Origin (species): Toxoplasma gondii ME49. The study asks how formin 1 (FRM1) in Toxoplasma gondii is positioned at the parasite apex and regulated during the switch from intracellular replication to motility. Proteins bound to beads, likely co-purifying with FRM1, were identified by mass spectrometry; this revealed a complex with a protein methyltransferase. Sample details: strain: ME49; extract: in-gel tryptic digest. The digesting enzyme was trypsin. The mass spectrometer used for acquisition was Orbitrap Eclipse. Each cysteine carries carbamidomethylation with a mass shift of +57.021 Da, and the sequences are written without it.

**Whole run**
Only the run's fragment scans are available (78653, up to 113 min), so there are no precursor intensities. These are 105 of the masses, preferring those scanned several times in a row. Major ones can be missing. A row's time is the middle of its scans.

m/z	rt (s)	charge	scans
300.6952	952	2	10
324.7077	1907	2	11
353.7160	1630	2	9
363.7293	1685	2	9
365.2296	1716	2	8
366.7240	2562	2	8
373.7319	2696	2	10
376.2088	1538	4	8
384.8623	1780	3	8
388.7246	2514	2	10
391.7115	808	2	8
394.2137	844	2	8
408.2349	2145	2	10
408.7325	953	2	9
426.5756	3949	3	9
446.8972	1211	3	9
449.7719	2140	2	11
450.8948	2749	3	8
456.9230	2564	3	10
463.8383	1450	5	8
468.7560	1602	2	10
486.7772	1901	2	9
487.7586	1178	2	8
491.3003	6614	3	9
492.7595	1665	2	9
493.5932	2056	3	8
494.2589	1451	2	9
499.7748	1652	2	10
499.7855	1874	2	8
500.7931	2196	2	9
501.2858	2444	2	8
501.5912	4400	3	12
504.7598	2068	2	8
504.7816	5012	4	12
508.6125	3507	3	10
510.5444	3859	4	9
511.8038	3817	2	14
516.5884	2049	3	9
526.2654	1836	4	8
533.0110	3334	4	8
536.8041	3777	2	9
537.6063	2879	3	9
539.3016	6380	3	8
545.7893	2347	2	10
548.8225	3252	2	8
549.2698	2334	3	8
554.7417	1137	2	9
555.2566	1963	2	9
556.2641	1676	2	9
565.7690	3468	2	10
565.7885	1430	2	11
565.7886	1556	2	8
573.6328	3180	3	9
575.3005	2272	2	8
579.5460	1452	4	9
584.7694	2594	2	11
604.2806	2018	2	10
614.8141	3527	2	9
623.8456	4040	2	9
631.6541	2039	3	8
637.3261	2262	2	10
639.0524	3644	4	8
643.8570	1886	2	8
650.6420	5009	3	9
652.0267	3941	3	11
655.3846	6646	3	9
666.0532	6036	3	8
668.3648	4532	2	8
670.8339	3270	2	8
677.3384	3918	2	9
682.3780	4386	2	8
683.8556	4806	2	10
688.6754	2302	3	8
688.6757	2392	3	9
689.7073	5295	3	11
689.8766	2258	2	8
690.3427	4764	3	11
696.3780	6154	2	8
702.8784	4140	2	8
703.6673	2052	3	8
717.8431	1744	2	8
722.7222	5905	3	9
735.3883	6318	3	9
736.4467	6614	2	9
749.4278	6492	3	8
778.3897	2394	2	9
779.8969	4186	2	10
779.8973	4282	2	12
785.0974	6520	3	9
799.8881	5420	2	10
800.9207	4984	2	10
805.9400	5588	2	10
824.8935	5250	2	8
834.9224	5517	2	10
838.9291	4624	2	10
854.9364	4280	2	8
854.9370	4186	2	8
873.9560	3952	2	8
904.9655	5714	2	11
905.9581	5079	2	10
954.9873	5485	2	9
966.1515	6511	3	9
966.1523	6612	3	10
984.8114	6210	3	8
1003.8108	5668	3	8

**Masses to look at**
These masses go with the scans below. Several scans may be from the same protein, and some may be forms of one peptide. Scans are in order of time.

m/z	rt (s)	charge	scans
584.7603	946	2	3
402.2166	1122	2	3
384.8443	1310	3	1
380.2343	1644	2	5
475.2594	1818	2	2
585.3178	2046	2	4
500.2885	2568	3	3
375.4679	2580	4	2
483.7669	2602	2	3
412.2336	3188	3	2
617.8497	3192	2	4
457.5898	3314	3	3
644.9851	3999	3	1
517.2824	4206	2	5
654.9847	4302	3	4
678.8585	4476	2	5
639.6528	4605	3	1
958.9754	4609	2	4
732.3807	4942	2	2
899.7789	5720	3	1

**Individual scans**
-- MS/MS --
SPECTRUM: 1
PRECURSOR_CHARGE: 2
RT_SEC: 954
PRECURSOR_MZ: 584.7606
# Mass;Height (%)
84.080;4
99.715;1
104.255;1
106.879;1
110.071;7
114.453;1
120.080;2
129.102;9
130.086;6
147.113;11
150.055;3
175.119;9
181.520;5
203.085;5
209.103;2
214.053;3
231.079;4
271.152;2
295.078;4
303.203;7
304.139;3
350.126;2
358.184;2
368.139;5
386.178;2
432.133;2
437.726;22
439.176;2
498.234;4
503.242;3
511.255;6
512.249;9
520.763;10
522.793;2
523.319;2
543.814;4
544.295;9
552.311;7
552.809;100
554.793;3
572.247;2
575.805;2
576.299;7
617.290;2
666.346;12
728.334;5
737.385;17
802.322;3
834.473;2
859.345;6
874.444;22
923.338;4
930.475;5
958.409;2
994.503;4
Suggested sequence: M[Oxidation]M[Oxidation]HASFEGVK, probability 99%
Protein: Peroxiredoxin PRX3 (PRX3, A0A125YZK4)
Fragment matches:
* 147.113 = y1
* 303.203 = y3
* 666.346 = y6
* 737.385 = y7
* 874.444 = y8
* 437.726 = y8++
* 295.078 = b2
* 432.133 = b3
* 923.338 = b8
* 129.102 = y1-H2O
* 130.086 = y1-NH3
* 231.079 = b2-CH4SO
* 368.139 = b3-CH4SO
* 439.176 = b4-CH4SO
* 802.322 = b7-CH4SO
* 859.345 = b8-CH4SO
* 958.409 = b9-CH4SO
* 84.080 = Imm-K-NH3
* 110.071 = Imm-H
* 120.080 = Imm-F

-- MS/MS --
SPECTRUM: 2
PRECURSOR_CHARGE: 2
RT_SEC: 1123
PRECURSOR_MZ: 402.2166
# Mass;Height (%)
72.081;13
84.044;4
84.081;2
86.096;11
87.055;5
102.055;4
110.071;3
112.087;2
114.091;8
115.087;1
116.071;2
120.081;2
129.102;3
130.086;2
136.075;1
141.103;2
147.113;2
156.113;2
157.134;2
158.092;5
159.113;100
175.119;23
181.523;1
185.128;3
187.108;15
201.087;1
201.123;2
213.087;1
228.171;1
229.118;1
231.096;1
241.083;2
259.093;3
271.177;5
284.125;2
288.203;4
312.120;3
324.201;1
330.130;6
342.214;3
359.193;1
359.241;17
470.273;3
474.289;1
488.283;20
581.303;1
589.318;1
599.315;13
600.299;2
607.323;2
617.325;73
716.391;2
Suggested sequence: SVEEALR, probability 99%
Protein: Peroxiredoxin PRX3 (PRX3, A0A125YZK4)
Fragment matches:
* 175.119 = y1
* 288.203 = y2
* 359.241 = y3
* 488.283 = y4
* 617.325 = y5
* 716.391 = y6
* 187.108 = b2
* 158.092 = y1-NH3
* 271.177 = y2-NH3
* 342.214 = y3-NH3
* 470.273 = y4-H2O
* 599.315 = y5-H2O
* 600.299 = y5-NH3
* 159.113 = a2
* 157.134 = int. AL-CO
* 185.128 = int. AL
* 201.087 = int. EA
* 201.123 = int. VE-CO
* 229.118 = int. VE
* 231.096 = int. EE-CO
* 241.083 = int. EE-H2O
* 259.093 = int. EE
* 312.120 = int. EEA-H2O
* 330.130 = int. EEA
* 72.081 = Imm-V
* 84.044 = Imm-E-H2O
* 86.096 = Imm-L/I
* 102.055 = Imm-E
* 112.087 = Imm-R-NH3

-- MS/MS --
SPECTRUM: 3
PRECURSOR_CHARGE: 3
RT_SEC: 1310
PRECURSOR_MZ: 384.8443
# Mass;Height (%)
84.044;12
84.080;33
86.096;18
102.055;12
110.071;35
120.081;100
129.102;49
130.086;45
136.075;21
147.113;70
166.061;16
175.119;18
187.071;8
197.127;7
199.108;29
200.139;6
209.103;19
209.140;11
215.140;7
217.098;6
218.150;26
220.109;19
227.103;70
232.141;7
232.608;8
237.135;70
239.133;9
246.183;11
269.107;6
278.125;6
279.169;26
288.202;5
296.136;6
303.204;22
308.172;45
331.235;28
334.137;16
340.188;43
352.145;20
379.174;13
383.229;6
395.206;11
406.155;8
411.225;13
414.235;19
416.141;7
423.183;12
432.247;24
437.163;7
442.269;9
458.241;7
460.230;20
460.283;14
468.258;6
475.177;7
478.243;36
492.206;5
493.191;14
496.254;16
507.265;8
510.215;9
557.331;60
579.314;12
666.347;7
Relative to scan 1, the neutral mass is about 16.00 Da lighter. The peaks in common include scan 1's y1, y3 and y6. Shifted by that mass: that scan's b3 to 416.141.
Suggested sequence: MM[Oxidation]HASFEGVK, probability 60% / M[Oxidation]MHASFEGVK, probability 40%
The doubt is over which residue is modified.
Protein: Peroxiredoxin PRX3 (PRX3, A0A125YZK4)
Fragment matches, assuming the first:
* 147.113 = y1
* 246.183 = y2
* 303.204 = y3
* 432.247 = y4
* 579.314 = y5
* 666.347 = y6
* 416.141 = b3
* 129.102 = y1-H2O
* 130.086 = y1-NH3
* 414.235 = y4-H2O
* 423.183 = b4-CH4SO
* 510.215 = b5-CH4SO
* 352.145 = b6-H2O++
* 379.174 = p-NH3+++
* 278.125 = int. HAS-H2O
* 296.136 = int. HAS
* 84.044 = Imm-E-H2O
* 84.080 = Imm-K-NH3
* 102.055 = Imm-E
* 110.071 = Imm-H
* 120.081 = Imm-F
Looks chimeric with: VHASTVPELAK [z=3] - y2 218.150, b2 237.135, b3 308.172, y3 331.235, b4 395.206, b5 496.254, y5 557.331

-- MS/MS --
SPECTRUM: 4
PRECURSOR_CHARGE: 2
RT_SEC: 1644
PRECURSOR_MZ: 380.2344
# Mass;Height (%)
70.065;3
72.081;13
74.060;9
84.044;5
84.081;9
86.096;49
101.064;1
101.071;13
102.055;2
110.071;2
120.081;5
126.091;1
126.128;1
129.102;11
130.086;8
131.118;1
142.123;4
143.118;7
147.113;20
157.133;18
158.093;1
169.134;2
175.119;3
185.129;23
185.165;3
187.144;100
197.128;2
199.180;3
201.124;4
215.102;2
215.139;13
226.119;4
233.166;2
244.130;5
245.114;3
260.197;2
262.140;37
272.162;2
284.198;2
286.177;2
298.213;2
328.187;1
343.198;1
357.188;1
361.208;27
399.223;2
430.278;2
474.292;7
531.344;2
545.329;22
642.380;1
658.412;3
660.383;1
Suggested sequence: TLAIVDK, probability 99%
Protein: Peroxiredoxin PRX3 (PRX3, A0A125YZK4)
Fragment matches:
* 147.113 = y1
* 262.140 = y2
* 361.208 = y3
* 474.292 = y4
* 545.329 = y5
* 658.412 = y6
* 215.139 = b2
* 286.177 = b3
* 129.102 = y1-H2O
* 130.086 = y1-NH3
* 244.130 = y2-H2O
* 245.114 = y2-NH3
* 343.198 = y3-H2O
* 197.128 = b2-H2O
* 74.060 = a1
* 187.144 = a2
* 157.133 = int. LA-CO
* 185.129 = int. LA
* 215.102 = int. VD
* 284.198 = int. AIV
* 298.213 = int. LAI
* 328.187 = int. IVD
* 399.223 = int. AIVD
* 72.081 = Imm-V
* 84.081 = Imm-K-NH3
* 86.096 = Imm-L/I

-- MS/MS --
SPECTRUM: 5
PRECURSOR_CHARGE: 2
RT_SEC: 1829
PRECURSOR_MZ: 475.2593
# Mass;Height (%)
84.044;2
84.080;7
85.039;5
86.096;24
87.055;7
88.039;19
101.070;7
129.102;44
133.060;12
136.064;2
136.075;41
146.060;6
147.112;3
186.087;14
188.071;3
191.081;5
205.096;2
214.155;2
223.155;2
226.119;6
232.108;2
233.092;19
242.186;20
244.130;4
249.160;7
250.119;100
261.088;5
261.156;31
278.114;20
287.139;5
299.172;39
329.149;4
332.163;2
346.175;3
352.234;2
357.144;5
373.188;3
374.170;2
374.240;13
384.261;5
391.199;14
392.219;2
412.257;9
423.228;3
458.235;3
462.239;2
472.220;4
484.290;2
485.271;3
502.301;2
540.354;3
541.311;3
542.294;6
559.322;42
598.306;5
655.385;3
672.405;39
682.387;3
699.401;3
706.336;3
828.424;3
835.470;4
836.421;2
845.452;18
Suggested sequence: NYLGQLKN, probability 99%
Protein: Peroxiredoxin PRX3 (PRX3, A0A125YZK4)
Fragment matches:
* 133.060 = y1
* 261.156 = y2
* 374.240 = y3
* 502.301 = y4
* 559.322 = y5
* 672.405 = y6
* 835.470 = y7
* 278.114 = b2
* 391.199 = b3
* 244.130 = y2-NH3
* 484.290 = y4-H2O
* 485.271 = y4-NH3
* 542.294 = y5-NH3
* 655.385 = y6-NH3
* 261.088 = b2-NH3
* 373.188 = b3-H2O
* 374.170 = b3-NH3
* 87.055 = a1
* 250.119 = a2
* 186.087 = int. GQ
* 242.186 = int. LK
* 299.172 = int. LGQ
* 412.257 = int. LGQL
* 462.239 = int. YLGQ
* 84.044 = Imm-Q-NH3
* 84.080 = Imm-K-NH3
* 86.096 = Imm-L/I
* 101.070 = Imm-Q
* 136.075 = Imm-Y

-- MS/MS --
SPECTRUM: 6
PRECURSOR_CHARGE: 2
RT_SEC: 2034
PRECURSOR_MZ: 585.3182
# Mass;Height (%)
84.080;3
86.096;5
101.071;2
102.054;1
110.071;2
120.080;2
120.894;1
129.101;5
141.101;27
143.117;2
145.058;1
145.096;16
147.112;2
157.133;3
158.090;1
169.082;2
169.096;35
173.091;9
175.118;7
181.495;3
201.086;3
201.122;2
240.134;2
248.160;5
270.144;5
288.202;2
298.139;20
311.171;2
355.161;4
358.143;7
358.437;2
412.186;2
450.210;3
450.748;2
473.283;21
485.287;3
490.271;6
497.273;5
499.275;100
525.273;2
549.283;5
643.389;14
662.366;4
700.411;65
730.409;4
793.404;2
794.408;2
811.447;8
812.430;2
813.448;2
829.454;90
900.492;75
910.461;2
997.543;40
Suggested sequence: TAPAEGGIGQLR, probability 99%
Protein: Peroxiredoxin PRX3 (PRX3, A0A125YZK4)
Fragment matches:
* 175.118 = y1
* 288.202 = y2
* 473.283 = y4
* 643.389 = y6
* 700.411 = y7
* 829.454 = y8
* 900.492 = y9
* 450.748 = y9++
* 997.543 = y10
* 499.275 = y10++
* 173.091 = b2
* 270.144 = b3
* 158.090 = y1-NH3
* 811.447 = y8-H2O
* 812.430 = y8-NH3
* 490.271 = y10-H2O++
* 145.096 = a2
* 141.101 = int. AP-CO
* 169.096 = int. AP
* 201.086 = int. AE
* 240.134 = int. APA
* 298.139 = int. PAE
* 355.161 = int. PAEG
* 412.186 = int. PAEGG
* 86.096 = Imm-L/I
* 101.071 = Imm-Q
* 102.054 = Imm-E

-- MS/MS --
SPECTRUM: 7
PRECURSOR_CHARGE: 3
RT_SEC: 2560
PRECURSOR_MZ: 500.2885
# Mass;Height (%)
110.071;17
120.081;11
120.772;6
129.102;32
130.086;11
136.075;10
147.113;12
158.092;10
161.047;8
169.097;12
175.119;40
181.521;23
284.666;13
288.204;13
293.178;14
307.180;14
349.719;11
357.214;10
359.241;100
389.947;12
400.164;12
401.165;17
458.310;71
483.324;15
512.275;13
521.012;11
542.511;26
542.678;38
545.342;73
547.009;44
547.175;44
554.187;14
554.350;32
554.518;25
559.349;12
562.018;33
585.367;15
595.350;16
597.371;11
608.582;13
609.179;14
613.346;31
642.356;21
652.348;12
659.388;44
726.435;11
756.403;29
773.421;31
Suggested sequence: KFHSLLNNSVALR, probability 99%
Protein: Peroxiredoxin PRX3 (PRX3, A0A125YZK4)
Fragment matches:
* 175.119 = y1
* 288.204 = y2
* 359.241 = y3
* 458.310 = y4
* 545.342 = y5
* 659.388 = y6
* 773.421 = y7
* 613.346 = b5
* 307.180 = b5++
* 726.435 = b6
* 158.092 = y1-NH3
* 642.356 = y6-NH3
* 756.403 = y7-NH3
* 512.275 = b9-H2O++
* 110.071 = Imm-H
* 120.081 = Imm-F

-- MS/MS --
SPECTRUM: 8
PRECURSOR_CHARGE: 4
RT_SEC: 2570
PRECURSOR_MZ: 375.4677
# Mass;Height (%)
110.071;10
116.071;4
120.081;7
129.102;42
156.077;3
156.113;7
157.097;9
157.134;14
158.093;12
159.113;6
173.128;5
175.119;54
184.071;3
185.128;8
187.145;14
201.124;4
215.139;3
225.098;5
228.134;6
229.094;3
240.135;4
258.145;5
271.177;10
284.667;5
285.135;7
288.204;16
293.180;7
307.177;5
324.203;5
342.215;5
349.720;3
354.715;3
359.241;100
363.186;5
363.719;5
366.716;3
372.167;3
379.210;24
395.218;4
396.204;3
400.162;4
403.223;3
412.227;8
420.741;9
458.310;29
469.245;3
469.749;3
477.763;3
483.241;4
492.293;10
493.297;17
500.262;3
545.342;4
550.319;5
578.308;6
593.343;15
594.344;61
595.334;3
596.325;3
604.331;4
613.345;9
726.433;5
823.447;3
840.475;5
The same neutral mass as scan 7, at another charge and at about the same time. Recurring here: scan 7's b5, b5++, b6, y1, y2, y3, y4 and y5.
Suggested sequence: KFHSLLNNSVALR, probability 99%
Protein: Peroxiredoxin PRX3 (PRX3, A0A125YZK4)
Fragment matches:
* 175.119 = y1
* 288.204 = y2
* 359.241 = y3
* 458.310 = y4
* 545.342 = y5
* 500.262 = b4
* 613.345 = b5
* 307.177 = b5++
* 726.433 = b6
* 363.719 = b6++
* 840.475 = b7
* 420.741 = b7++
* 477.763 = b8++
* 158.093 = y1-NH3
* 271.177 = y2-NH3
* 342.215 = y3-NH3
* 395.218 = b3-H2O
* 396.204 = b3-NH3
* 483.241 = b4-NH3
* 595.334 = b5-H2O
* 596.325 = b5-NH3
* 354.715 = b6-H2O++
* 823.447 = b7-NH3
* 412.227 = b7-NH3++
* 469.245 = b8-NH3++
* 157.134 = int. AL-CO
* 173.128 = int. SL-CO
* 185.128 = int. AL
* 201.124 = int. SL
* 225.098 = int. HS
* 228.134 = int. LN
* 229.094 = int. NN
* 240.135 = int. SVA-H2O
* 258.145 = int. SVA
* 285.135 = int. FH
* 372.167 = int. FHS
* 110.071 = Imm-H
* 120.081 = Imm-F
* 469.749 = b8-NH3++ M+1

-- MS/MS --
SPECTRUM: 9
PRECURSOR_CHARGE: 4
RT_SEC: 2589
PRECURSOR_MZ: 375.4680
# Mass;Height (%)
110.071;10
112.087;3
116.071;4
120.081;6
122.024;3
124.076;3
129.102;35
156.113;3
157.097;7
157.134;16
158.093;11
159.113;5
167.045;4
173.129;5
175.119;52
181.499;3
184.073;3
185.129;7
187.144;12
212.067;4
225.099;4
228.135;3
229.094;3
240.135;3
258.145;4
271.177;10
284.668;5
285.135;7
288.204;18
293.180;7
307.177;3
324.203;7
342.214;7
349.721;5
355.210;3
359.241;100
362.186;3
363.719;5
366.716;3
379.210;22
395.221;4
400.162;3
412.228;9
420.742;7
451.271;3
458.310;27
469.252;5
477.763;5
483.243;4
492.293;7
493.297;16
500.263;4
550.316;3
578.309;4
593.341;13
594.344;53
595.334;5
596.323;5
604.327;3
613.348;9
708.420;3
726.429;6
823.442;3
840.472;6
Same neutral mass as scan 7, at another charge and at about the same time. Recurring here: scan 7's b5, b5++, b6, y1, y2, y3 and y4.
Suggested sequence: KFHSLLNNSVALR, probability 99%
Protein: Peroxiredoxin PRX3 (PRX3, A0A125YZK4)
Fragment matches:
* 175.119 = y1
* 288.204 = y2
* 359.241 = y3
* 458.310 = y4
* 500.263 = b4
* 613.348 = b5
* 307.177 = b5++
* 726.429 = b6
* 363.719 = b6++
* 840.472 = b7
* 420.742 = b7++
* 477.763 = b8++
* 158.093 = y1-NH3
* 271.177 = y2-NH3
* 342.214 = y3-NH3
* 395.221 = b3-H2O
* 595.334 = b5-H2O
* 596.323 = b5-NH3
* 708.420 = b6-H2O
* 355.210 = b6-NH3++
* 823.442 = b7-NH3
* 412.228 = b7-NH3++
* 469.252 = b8-NH3++
* 157.134 = int. AL-CO
* 185.129 = int. AL
* 225.099 = int. HS
* 228.135 = int. LN
* 229.094 = int. NN
* 240.135 = int. SVA-H2O
* 258.145 = int. SVA
* 285.135 = int. FH
* 451.271 = int. HSLL
* 110.071 = Imm-H
* 112.087 = Imm-R-NH3
* 120.081 = Imm-F

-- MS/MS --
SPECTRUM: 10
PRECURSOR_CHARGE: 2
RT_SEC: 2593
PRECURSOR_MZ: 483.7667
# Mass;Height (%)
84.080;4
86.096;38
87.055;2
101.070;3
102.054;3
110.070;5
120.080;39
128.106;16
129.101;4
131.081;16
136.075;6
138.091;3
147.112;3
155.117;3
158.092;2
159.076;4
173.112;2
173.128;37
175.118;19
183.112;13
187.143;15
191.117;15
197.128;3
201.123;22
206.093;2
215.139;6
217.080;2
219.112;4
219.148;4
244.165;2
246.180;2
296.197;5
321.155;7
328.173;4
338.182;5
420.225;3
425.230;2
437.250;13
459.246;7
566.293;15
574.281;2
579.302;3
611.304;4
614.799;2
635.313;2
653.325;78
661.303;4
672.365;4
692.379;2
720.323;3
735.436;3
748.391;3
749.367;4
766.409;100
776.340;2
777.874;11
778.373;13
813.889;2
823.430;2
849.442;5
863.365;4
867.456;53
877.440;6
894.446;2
Suggested sequence: VTLSEVYR, probability 99%
Protein: Peroxiredoxin PRX3 (PRX3, A0A125YZK4)
Fragment matches:
* 175.118 = y1
* 338.182 = y2
* 437.250 = y3
* 566.293 = y4
* 653.325 = y5
* 766.409 = y6
* 867.456 = y7
* 201.123 = b2
* 158.092 = y1-NH3
* 321.155 = y2-NH3
* 420.225 = y3-NH3
* 635.313 = y5-H2O
* 849.442 = y7-H2O
* 425.230 = y7-H2O++
* 183.112 = b2-H2O
* 296.197 = b3-H2O
* 173.128 = a2
* 187.143 = int. TL-CO
* 197.128 = int. TL-H2O
* 215.139 = int. TL
* 217.080 = int. SE
* 86.096 = Imm-L/I
* 102.054 = Imm-E
* 136.075 = Imm-Y

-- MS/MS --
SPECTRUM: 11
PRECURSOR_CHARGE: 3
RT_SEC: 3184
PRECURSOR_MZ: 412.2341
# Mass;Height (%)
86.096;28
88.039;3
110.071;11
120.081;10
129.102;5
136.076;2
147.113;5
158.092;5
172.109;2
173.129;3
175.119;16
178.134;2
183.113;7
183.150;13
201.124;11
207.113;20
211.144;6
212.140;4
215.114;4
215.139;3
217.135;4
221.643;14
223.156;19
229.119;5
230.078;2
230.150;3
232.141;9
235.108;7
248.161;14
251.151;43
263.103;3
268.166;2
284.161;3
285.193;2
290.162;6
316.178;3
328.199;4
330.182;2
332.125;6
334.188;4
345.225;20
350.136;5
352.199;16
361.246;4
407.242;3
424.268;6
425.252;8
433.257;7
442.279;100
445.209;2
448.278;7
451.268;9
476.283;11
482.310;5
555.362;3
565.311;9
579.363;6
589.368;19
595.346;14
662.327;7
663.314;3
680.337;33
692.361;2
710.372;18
Suggested sequence: HLTVNDLPLGR, probability 99%
Protein: Peroxiredoxin PRX3 (PRX3, A0A125YZK4)
Fragment matches:
* 175.119 = y1
* 232.141 = y2
* 345.225 = y3
* 442.279 = y4
* 221.643 = y4++
* 555.362 = y5
* 251.151 = b2
* 352.199 = b3
* 451.268 = b4
* 565.311 = b5
* 680.337 = b6
* 158.092 = y1-NH3
* 215.114 = y2-NH3
* 328.199 = y3-NH3
* 424.268 = y4-H2O
* 425.252 = y4-NH3
* 334.188 = b3-H2O
* 433.257 = b4-H2O
* 217.135 = b4-H2O++
* 662.327 = b6-H2O
* 663.314 = b6-NH3
* 223.156 = a2
* 173.129 = int. TV-CO
* 183.113 = int. TV-H2O
* 183.150 = int. LP-CO
* 201.124 = int. TV
* 211.144 = int. LP
* 215.139 = int. LT
* 229.119 = int. DL
* 230.078 = int. ND
* 268.166 = int. PLG
* 86.096 = Imm-L/I
* 88.039 = Imm-D
* 110.071 = Imm-H

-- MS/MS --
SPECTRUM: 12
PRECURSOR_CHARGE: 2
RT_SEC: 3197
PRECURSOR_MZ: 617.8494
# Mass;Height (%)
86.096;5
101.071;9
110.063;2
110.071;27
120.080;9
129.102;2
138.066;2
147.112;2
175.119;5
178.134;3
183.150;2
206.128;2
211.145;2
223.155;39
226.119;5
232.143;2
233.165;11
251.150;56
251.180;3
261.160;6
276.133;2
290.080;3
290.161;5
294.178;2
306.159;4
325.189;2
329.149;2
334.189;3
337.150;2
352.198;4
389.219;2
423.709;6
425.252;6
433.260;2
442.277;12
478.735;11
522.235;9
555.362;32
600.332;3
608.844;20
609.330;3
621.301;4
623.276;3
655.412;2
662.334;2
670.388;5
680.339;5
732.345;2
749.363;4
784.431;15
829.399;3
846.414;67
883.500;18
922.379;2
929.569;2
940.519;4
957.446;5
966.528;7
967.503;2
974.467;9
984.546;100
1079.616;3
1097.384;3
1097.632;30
The same neutral mass as scan 11, at another charge and at about the same time. The peaks in common include that scan's b2, b3, b6, y1, y2, y4 and y5.
Suggested sequence: HLTVNDLPLGR, probability 99%
Protein: Peroxiredoxin PRX3 (PRX3, A0A125YZK4)
Fragment matches:
* 175.119 = y1
* 232.143 = y2
* 442.277 = y4
* 555.362 = y5
* 670.388 = y6
* 784.431 = y7
* 883.500 = y8
* 984.546 = y9
* 1097.632 = y10
* 251.150 = b2
* 352.198 = b3
* 680.339 = b6
* 425.252 = y4-NH3
* 966.528 = y9-H2O
* 1079.616 = y10-H2O
* 334.189 = b3-H2O
* 433.260 = b4-H2O
* 223.155 = a2
* 608.844 = p-H2O++
* 609.330 = p-NH3++
* 183.150 = int. LP-CO
* 211.145 = int. LP
* 86.096 = Imm-L/I
* 110.071 = Imm-H
Looks chimeric with: LFQPQVSEMR [z=2] - b2 261.160, y2 306.159, b3 389.219, y4 522.235, y5 621.301, y6 749.363, y7 846.414, y8 974.467

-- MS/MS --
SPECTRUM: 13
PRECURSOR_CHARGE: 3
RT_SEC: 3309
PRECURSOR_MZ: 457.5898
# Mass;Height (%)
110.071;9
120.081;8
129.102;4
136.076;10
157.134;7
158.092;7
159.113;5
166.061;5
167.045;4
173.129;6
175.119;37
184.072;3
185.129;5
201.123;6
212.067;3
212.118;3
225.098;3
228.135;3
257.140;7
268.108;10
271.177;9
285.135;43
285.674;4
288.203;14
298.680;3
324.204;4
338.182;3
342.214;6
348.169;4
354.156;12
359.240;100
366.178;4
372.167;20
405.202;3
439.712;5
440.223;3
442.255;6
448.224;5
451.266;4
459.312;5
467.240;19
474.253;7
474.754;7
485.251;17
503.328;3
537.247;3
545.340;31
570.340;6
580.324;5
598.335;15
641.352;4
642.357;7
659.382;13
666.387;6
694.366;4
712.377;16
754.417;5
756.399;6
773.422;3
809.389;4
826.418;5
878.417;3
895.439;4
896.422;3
Relative to scan 8, the neutral mass is about 128.09 Da lighter. Recurring here: scan 8's y1, y2, y3 and y5. Moved by the same mass: that scan's b4 to 372.167 (b3 here), b5 to 485.251 (b4 here), b6 to 598.335 (b5 here), b7 to 712.377 (b6 here).
Suggested sequence: FHSLLNNSVALR, probability 99%
Protein: Peroxiredoxin PRX3 (PRX3, A0A125YZK4)
Fragment matches:
* 175.119 = y1
* 288.203 = y2
* 359.240 = y3
* 545.340 = y5
* 659.382 = y6
* 773.422 = y7
* 285.135 = b2
* 372.167 = b3
* 485.251 = b4
* 598.335 = b5
* 712.377 = b6
* 826.418 = b7
* 158.092 = y1-NH3
* 271.177 = y2-NH3
* 342.214 = y3-NH3
* 642.357 = y6-NH3
* 756.399 = y7-NH3
* 354.156 = b3-H2O
* 467.240 = b4-H2O
* 580.324 = b5-H2O
* 694.366 = b6-H2O
* 809.389 = b7-NH3
* 405.202 = b7-NH3++
* 895.439 = b8-H2O
* 896.422 = b8-NH3
* 448.224 = b8-H2O++
* 257.140 = a2
* 570.340 = a5
* 157.134 = int. AL-CO
* 173.129 = int. SL-CO
* 185.129 = int. AL
* 201.123 = int. SL
* 225.098 = int. HS
* 228.135 = int. LN
* 338.182 = int. HSL
* 451.266 = int. HSLL
* 110.071 = Imm-H
* 120.081 = Imm-F

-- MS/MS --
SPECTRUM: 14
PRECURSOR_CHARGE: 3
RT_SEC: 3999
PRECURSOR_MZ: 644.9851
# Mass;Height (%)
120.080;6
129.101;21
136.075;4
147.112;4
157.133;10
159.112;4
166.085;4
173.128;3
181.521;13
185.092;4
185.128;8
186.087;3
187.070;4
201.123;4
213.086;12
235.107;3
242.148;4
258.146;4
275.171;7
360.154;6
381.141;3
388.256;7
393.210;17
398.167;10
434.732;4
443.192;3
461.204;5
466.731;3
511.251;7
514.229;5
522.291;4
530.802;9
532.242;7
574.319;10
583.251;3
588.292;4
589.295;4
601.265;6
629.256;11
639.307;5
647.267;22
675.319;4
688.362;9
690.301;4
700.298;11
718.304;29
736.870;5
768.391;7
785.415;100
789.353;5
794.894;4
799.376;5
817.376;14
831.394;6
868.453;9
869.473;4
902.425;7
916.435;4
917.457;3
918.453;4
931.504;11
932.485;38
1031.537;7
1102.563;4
Suggested sequence: IAPDFTADAVM[Oxidation]PNGEIQK, probability 99%
Protein: Peroxiredoxin PRX3 (PRX3, A0A125YZK4)
Fragment matches:
* 147.112 = y1
* 275.171 = y2
* 388.256 = y3
* 574.319 = y5
* 688.362 = y6
* 785.415 = y7
* 393.210 = y7++
* 466.731 = y8++
* 1102.563 = y10
* 185.128 = b2
* 831.394 = b8
* 902.425 = b9
* 129.101 = y1-H2O
* 258.146 = y2-NH3
* 768.391 = y7-NH3
* 868.453 = y8-CH4SO
* 434.732 = y8-CH4SO++
* 817.376 = y15-H2O++
* 157.133 = a2
* 639.307 = p-NH3+++
* 185.092 = int. PD-CO
* 187.070 = int. AD
* 213.086 = int. PD
* 242.148 = int. IQ
* 360.154 = int. PDF
* 398.167 = int. PNGE
* 461.204 = int. PDFT
* 511.251 = int. PNGEI
* 532.242 = int. PDFTA
* 647.267 = int. PDFTAD
* 120.080 = Imm-F

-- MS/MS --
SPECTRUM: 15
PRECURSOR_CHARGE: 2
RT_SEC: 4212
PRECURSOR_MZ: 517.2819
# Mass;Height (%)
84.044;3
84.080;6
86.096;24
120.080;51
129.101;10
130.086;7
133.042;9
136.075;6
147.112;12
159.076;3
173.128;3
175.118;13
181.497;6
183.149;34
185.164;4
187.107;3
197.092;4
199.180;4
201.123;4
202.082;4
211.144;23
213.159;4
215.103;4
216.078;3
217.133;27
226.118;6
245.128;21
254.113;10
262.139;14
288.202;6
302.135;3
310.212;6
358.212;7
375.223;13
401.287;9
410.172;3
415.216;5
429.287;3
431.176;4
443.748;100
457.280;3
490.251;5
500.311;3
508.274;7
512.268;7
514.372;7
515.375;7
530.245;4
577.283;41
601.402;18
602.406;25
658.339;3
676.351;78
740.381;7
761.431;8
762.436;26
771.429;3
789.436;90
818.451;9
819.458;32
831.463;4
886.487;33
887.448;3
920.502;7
Suggested sequence: FPLVSDLDK, probability 99%
Protein: Peroxiredoxin PRX3 (PRX3, A0A125YZK4)
Fragment matches:
* 147.112 = y1
* 262.139 = y2
* 375.223 = y3
* 490.251 = y4
* 577.283 = y5
* 676.351 = y6
* 789.436 = y7
* 886.487 = y8
* 443.748 = y8++
* 245.128 = b2
* 358.212 = b3
* 457.280 = b4
* 887.448 = b8
* 129.101 = y1-H2O
* 130.086 = y1-NH3
* 658.339 = y6-H2O
* 771.429 = y7-H2O
* 217.133 = a2
* 429.287 = a4
* 508.274 = p-H2O++
* 183.149 = int. PL-CO
* 185.164 = int. LV-CO
* 187.107 = int. VS
* 211.144 = int. PL
* 213.159 = int. LV
* 302.135 = int. VSD
* 310.212 = int. PLV
* 415.216 = int. LVSD
* 431.176 = int. SDLD
* 512.268 = int. PLVSD
* 84.080 = Imm-K-NH3
* 86.096 = Imm-L/I
* 120.080 = Imm-F

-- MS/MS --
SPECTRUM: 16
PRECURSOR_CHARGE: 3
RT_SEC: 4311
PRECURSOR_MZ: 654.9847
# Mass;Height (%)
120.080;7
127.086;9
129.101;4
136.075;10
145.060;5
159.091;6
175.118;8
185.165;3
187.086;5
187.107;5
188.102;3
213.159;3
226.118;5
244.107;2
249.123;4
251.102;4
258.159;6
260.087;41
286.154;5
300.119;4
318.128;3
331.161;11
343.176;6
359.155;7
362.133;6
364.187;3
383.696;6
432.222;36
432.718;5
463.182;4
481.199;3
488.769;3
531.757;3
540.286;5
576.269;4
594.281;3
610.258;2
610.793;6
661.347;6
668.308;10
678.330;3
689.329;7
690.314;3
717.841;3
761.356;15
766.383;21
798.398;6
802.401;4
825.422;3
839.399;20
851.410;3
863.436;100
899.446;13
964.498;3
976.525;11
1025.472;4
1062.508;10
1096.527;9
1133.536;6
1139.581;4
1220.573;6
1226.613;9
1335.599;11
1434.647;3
Suggested sequence: VWGVSVDSAYTHQAWTR, probability 99%
Protein: Peroxiredoxin PRX3 (PRX3, A0A125YZK4)
Fragment matches:
* 175.118 = y1
* 798.398 = y6
* 899.446 = y7
* 1062.508 = y8
* 531.757 = y8++
* 1133.536 = y9
* 1220.573 = y10
* 610.793 = y10++
* 1335.599 = y11
* 668.308 = y11++
* 717.841 = y12++
* 761.356 = y13++
* 839.399 = y15++
* 286.154 = b2
* 343.176 = b3
* 258.159 = a2
* 136.075 = Imm-Y
* 159.091 = Imm-W
Looks chimeric with: SGDVFTESYLPPEHLDR [z=3] - b2 145.060, b3 260.087, b4 359.155, y4 540.286, y6 766.383, y7 863.436, y9 1139.581, y10 1226.613

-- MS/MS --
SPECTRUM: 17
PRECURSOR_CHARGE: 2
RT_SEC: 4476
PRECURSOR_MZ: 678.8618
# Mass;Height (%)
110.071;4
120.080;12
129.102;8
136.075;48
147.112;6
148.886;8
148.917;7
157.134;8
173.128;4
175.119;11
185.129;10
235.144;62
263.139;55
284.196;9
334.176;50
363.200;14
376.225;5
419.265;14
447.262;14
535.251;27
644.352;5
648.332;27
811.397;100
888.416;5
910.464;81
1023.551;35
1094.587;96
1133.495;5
Suggested sequence: YVALVYLGDTSR, probability 99%
Protein: Phosphatidylethanolamine-binding protein (TGME49_207930, A0A125YWH5)
Fragment matches:
* 175.119 = y1
* 363.200 = y3
* 535.251 = y5
* 648.332 = y6
* 811.397 = y7
* 910.464 = y8
* 1023.551 = y9
* 1094.587 = y10
* 263.139 = b2
* 334.176 = b3
* 447.262 = b4
* 235.144 = a2
* 419.265 = a4
* 157.134 = int. AL-CO
* 185.129 = int. AL
* 284.196 = int. VAL
* 376.225 = int. LVY
* 136.075 = Imm-Y

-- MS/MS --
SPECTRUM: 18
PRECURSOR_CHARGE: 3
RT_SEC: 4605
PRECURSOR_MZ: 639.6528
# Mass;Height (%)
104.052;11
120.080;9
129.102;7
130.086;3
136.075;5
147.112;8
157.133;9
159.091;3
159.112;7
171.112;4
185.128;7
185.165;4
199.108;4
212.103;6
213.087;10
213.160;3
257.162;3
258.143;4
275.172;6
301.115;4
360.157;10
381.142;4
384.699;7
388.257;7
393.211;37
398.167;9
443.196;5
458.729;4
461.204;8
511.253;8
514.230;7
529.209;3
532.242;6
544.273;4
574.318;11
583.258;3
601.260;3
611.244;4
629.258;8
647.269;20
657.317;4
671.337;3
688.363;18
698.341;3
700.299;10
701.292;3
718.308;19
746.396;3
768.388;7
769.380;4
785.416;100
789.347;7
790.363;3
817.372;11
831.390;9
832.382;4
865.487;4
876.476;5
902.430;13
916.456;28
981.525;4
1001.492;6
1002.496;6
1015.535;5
Against scan 14, this peptide measures about 16.00 Da lighter. The peaks in common include scan 14's b9, y1, y2, y3, y5, y6, y7 and y7++. Moved by the same mass, divided by the ion's charge: scan 14's y8++ to 458.729.
Suggested sequence: IAPDFTADAVMPNGEIQK, probability 99%
Protein: Peroxiredoxin PRX3 (PRX3, A0A125YZK4)
Fragment matches:
* 147.112 = y1
* 275.172 = y2
* 388.257 = y3
* 574.318 = y5
* 688.363 = y6
* 785.416 = y7
* 393.211 = y7++
* 916.456 = y8
* 458.729 = y8++
* 1015.535 = y9
* 185.128 = b2
* 544.273 = b5
* 831.390 = b8
* 902.430 = b9
* 1001.492 = b10
* 129.102 = y1-H2O
* 130.086 = y1-NH3
* 257.162 = y2-H2O
* 258.143 = y2-NH3
* 671.337 = y6-NH3
* 768.388 = y7-NH3
* 384.699 = y7-NH3++
* 698.341 = b7-H2O
* 157.133 = a2
* 171.112 = int. AV
* 212.103 = int. PN
* 213.087 = int. PD
* 301.115 = int. NGE
* 360.157 = int. PDF
* 398.167 = int. PNGE
* 461.204 = int. PDFT
* 511.253 = int. PNGEI
* 532.242 = int. PDFTA
* 647.269 = int. PDFTAD
* 104.052 = Imm-M
* 120.080 = Imm-F
* 1002.496 = b10 M+1

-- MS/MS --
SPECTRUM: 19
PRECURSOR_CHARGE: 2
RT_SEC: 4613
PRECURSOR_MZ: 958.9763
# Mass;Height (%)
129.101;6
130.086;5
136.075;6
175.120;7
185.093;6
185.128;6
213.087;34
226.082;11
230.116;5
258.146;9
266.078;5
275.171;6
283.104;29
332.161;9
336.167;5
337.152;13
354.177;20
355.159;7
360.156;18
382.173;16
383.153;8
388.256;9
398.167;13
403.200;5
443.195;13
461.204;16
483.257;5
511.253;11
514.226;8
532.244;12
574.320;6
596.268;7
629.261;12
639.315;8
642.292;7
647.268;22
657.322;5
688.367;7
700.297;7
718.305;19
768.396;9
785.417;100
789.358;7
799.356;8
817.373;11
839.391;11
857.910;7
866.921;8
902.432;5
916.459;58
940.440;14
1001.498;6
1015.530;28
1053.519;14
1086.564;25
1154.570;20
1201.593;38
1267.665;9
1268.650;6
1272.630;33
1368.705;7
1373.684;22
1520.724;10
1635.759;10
The same neutral mass as scan 18, in a different charge state and at about the same time. Shared peaks include that scan's b10, y2, y3, y5, y6, y7, y8 and y9.
Suggested sequence: IAPDFTADAVMPNGEIQK, probability 99%
Protein: Peroxiredoxin PRX3 (PRX3, A0A125YZK4)
Fragment matches:
* 275.171 = y2
* 388.256 = y3
* 574.320 = y5
* 688.367 = y6
* 785.417 = y7
* 916.459 = y8
* 1015.530 = y9
* 1086.564 = y10
* 1201.593 = y11
* 1272.630 = y12
* 1373.684 = y13
* 1520.724 = y14
* 1635.759 = y15
* 866.921 = y16++
* 185.128 = b2
* 902.432 = b9
* 1001.498 = b10
* 129.101 = y1-H2O
* 130.086 = y1-NH3
* 258.146 = y2-NH3
* 768.396 = y7-NH3
* 857.910 = y16-H2O++
* 185.093 = int. PD-CO
* 213.087 = int. PD
* 360.156 = int. PDF
* 398.167 = int. PNGE
* 461.204 = int. PDFT
* 511.253 = int. PNGEI
* 532.244 = int. PDFTA
* 639.315 = int. PNGEIQ
* 647.268 = int. PDFTAD

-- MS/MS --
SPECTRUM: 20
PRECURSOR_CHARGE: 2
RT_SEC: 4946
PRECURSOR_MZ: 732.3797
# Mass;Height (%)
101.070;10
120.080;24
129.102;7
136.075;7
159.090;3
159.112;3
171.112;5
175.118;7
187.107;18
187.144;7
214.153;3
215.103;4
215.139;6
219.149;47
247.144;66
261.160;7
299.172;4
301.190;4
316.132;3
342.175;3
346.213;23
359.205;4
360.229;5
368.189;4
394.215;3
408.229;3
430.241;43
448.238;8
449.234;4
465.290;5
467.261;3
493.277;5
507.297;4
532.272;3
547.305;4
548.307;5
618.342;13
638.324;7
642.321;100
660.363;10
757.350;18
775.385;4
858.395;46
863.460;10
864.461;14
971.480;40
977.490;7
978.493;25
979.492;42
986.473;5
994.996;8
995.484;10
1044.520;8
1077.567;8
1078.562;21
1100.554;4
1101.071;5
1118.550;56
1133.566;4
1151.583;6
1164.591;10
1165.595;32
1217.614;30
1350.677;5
Suggested sequence: FVVFLTDPDAPSR, probability 99%
Protein: Phosphatidylethanolamine-binding protein (TGME49_207930, A0A125YWH5)
Fragment matches:
* 175.118 = y1
* 359.205 = y3
* 430.241 = y4
* 642.321 = y6
* 757.350 = y7
* 858.395 = y8
* 971.480 = y9
* 1118.550 = y10
* 1217.614 = y11
* 247.144 = b2
* 346.213 = b3
* 493.277 = b4
* 342.175 = y3-NH3
* 219.149 = a2
* 187.144 = int. LT-CO
* 215.139 = int. LT
* 261.160 = int. FL
* 360.229 = int. VFL
* 120.080 = Imm-F
Looks chimeric with: LGQSVDMIAVLCR [z=2] - b2 171.112, b3 299.172, y4 547.305, y5 618.342, y8 977.490

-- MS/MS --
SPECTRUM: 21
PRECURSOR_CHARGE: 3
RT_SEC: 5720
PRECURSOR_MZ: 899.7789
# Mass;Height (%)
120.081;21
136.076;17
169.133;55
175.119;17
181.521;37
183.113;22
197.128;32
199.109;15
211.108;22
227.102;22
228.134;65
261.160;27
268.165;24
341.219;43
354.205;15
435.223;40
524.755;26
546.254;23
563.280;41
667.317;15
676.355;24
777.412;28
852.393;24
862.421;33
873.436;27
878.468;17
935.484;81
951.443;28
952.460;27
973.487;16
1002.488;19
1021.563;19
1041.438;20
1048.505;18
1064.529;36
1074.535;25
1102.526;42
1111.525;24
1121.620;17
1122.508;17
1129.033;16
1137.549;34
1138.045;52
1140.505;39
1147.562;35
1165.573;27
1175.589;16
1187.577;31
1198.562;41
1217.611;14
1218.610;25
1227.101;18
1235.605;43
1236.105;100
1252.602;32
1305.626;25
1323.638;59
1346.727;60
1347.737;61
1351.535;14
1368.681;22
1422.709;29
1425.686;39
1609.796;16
Suggested sequence: LNPVAAEWAHWVASTEGTTIQSNSK, probability 99%
Protein: Phosphatidylethanolamine-binding protein (TGME49_207930, A0A125YWH5)
Fragment matches:
* 435.223 = y4
* 563.280 = y5
* 676.355 = y6
* 777.412 = y7
* 878.468 = y8
* 935.484 = y9
* 1064.529 = y10
* 1165.573 = y11
* 1252.602 = y12
* 1323.638 = y13
* 1422.709 = y14
* 873.436 = y16++
* 1137.549 = y21++
* 1235.605 = y23++
* 228.134 = b2
* 1175.589 = b22++
* 546.254 = y5-NH3
* 1147.562 = y11-H2O
* 1305.626 = y13-H2O
* 1129.033 = y21-NH3++
* 1227.101 = y23-NH3++
* 211.108 = b2-NH3
* 952.460 = b18-NH3++
* 1002.488 = b19-H2O++
* 268.165 = int. PVA
* 1138.045 = y21++ M+1
* 1236.105 = y23++ M+1

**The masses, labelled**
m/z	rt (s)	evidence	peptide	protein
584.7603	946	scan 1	M[Oxidation]M[Oxidation]HASFEGVK	PRX3
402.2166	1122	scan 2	SVEEALR	PRX3
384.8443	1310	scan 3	MM[Oxidation]HASFEGVK (site uncertain)	PRX3
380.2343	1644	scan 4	TLAIVDK	PRX3
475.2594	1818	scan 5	NYLGQLKN	PRX3
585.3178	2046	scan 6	TAPAEGGIGQLR	PRX3
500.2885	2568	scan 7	KFHSLLNNSVALR	PRX3
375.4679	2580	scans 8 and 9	KFHSLLNNSVALR	PRX3
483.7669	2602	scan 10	VTLSEVYR	PRX3
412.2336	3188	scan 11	HLTVNDLPLGR	PRX3
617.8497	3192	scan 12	HLTVNDLPLGR	PRX3
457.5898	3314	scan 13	FHSLLNNSVALR	PRX3
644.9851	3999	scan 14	IAPDFTADAVM[Oxidation]PNGEIQK	PRX3
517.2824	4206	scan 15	FPLVSDLDK	PRX3
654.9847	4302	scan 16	VWGVSVDSAYTHQAWTR	PRX3
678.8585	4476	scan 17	YVALVYLGDTSR	Phosphatidylethanolamine-binding protein (A0A125YWH5)
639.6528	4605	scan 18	IAPDFTADAVMPNGEIQK	PRX3
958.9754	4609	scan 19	IAPDFTADAVMPNGEIQK	PRX3
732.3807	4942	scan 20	FVVFLTDPDAPSR	Phosphatidylethanolamine-binding protein (A0A125YWH5)
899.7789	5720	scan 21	LNPVAAEWAHWVASTEGTTIQSNSK	Phosphatidylethanolamine-binding protein (A0A125YWH5)

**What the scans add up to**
- Scans 1, 2, 3, 4, 5, 6, 7, 8, 9, 10, 11, 12, 13, 14, 15, 16, 18 and 19: 12 peptides of Peroxiredoxin PRX3 (PRX3, A0A125YZK4). These scans cover residues 91-116, 155-192, 197-216, 222-239 and 266-283 of its 283 residues.
- Scans 17, 20 and 21: 3 peptides of Phosphatidylethanolamine-binding protein (TGME49_207930, A0A125YWH5). These scans cover residues 99-136 and 155-166 of its 207 residues.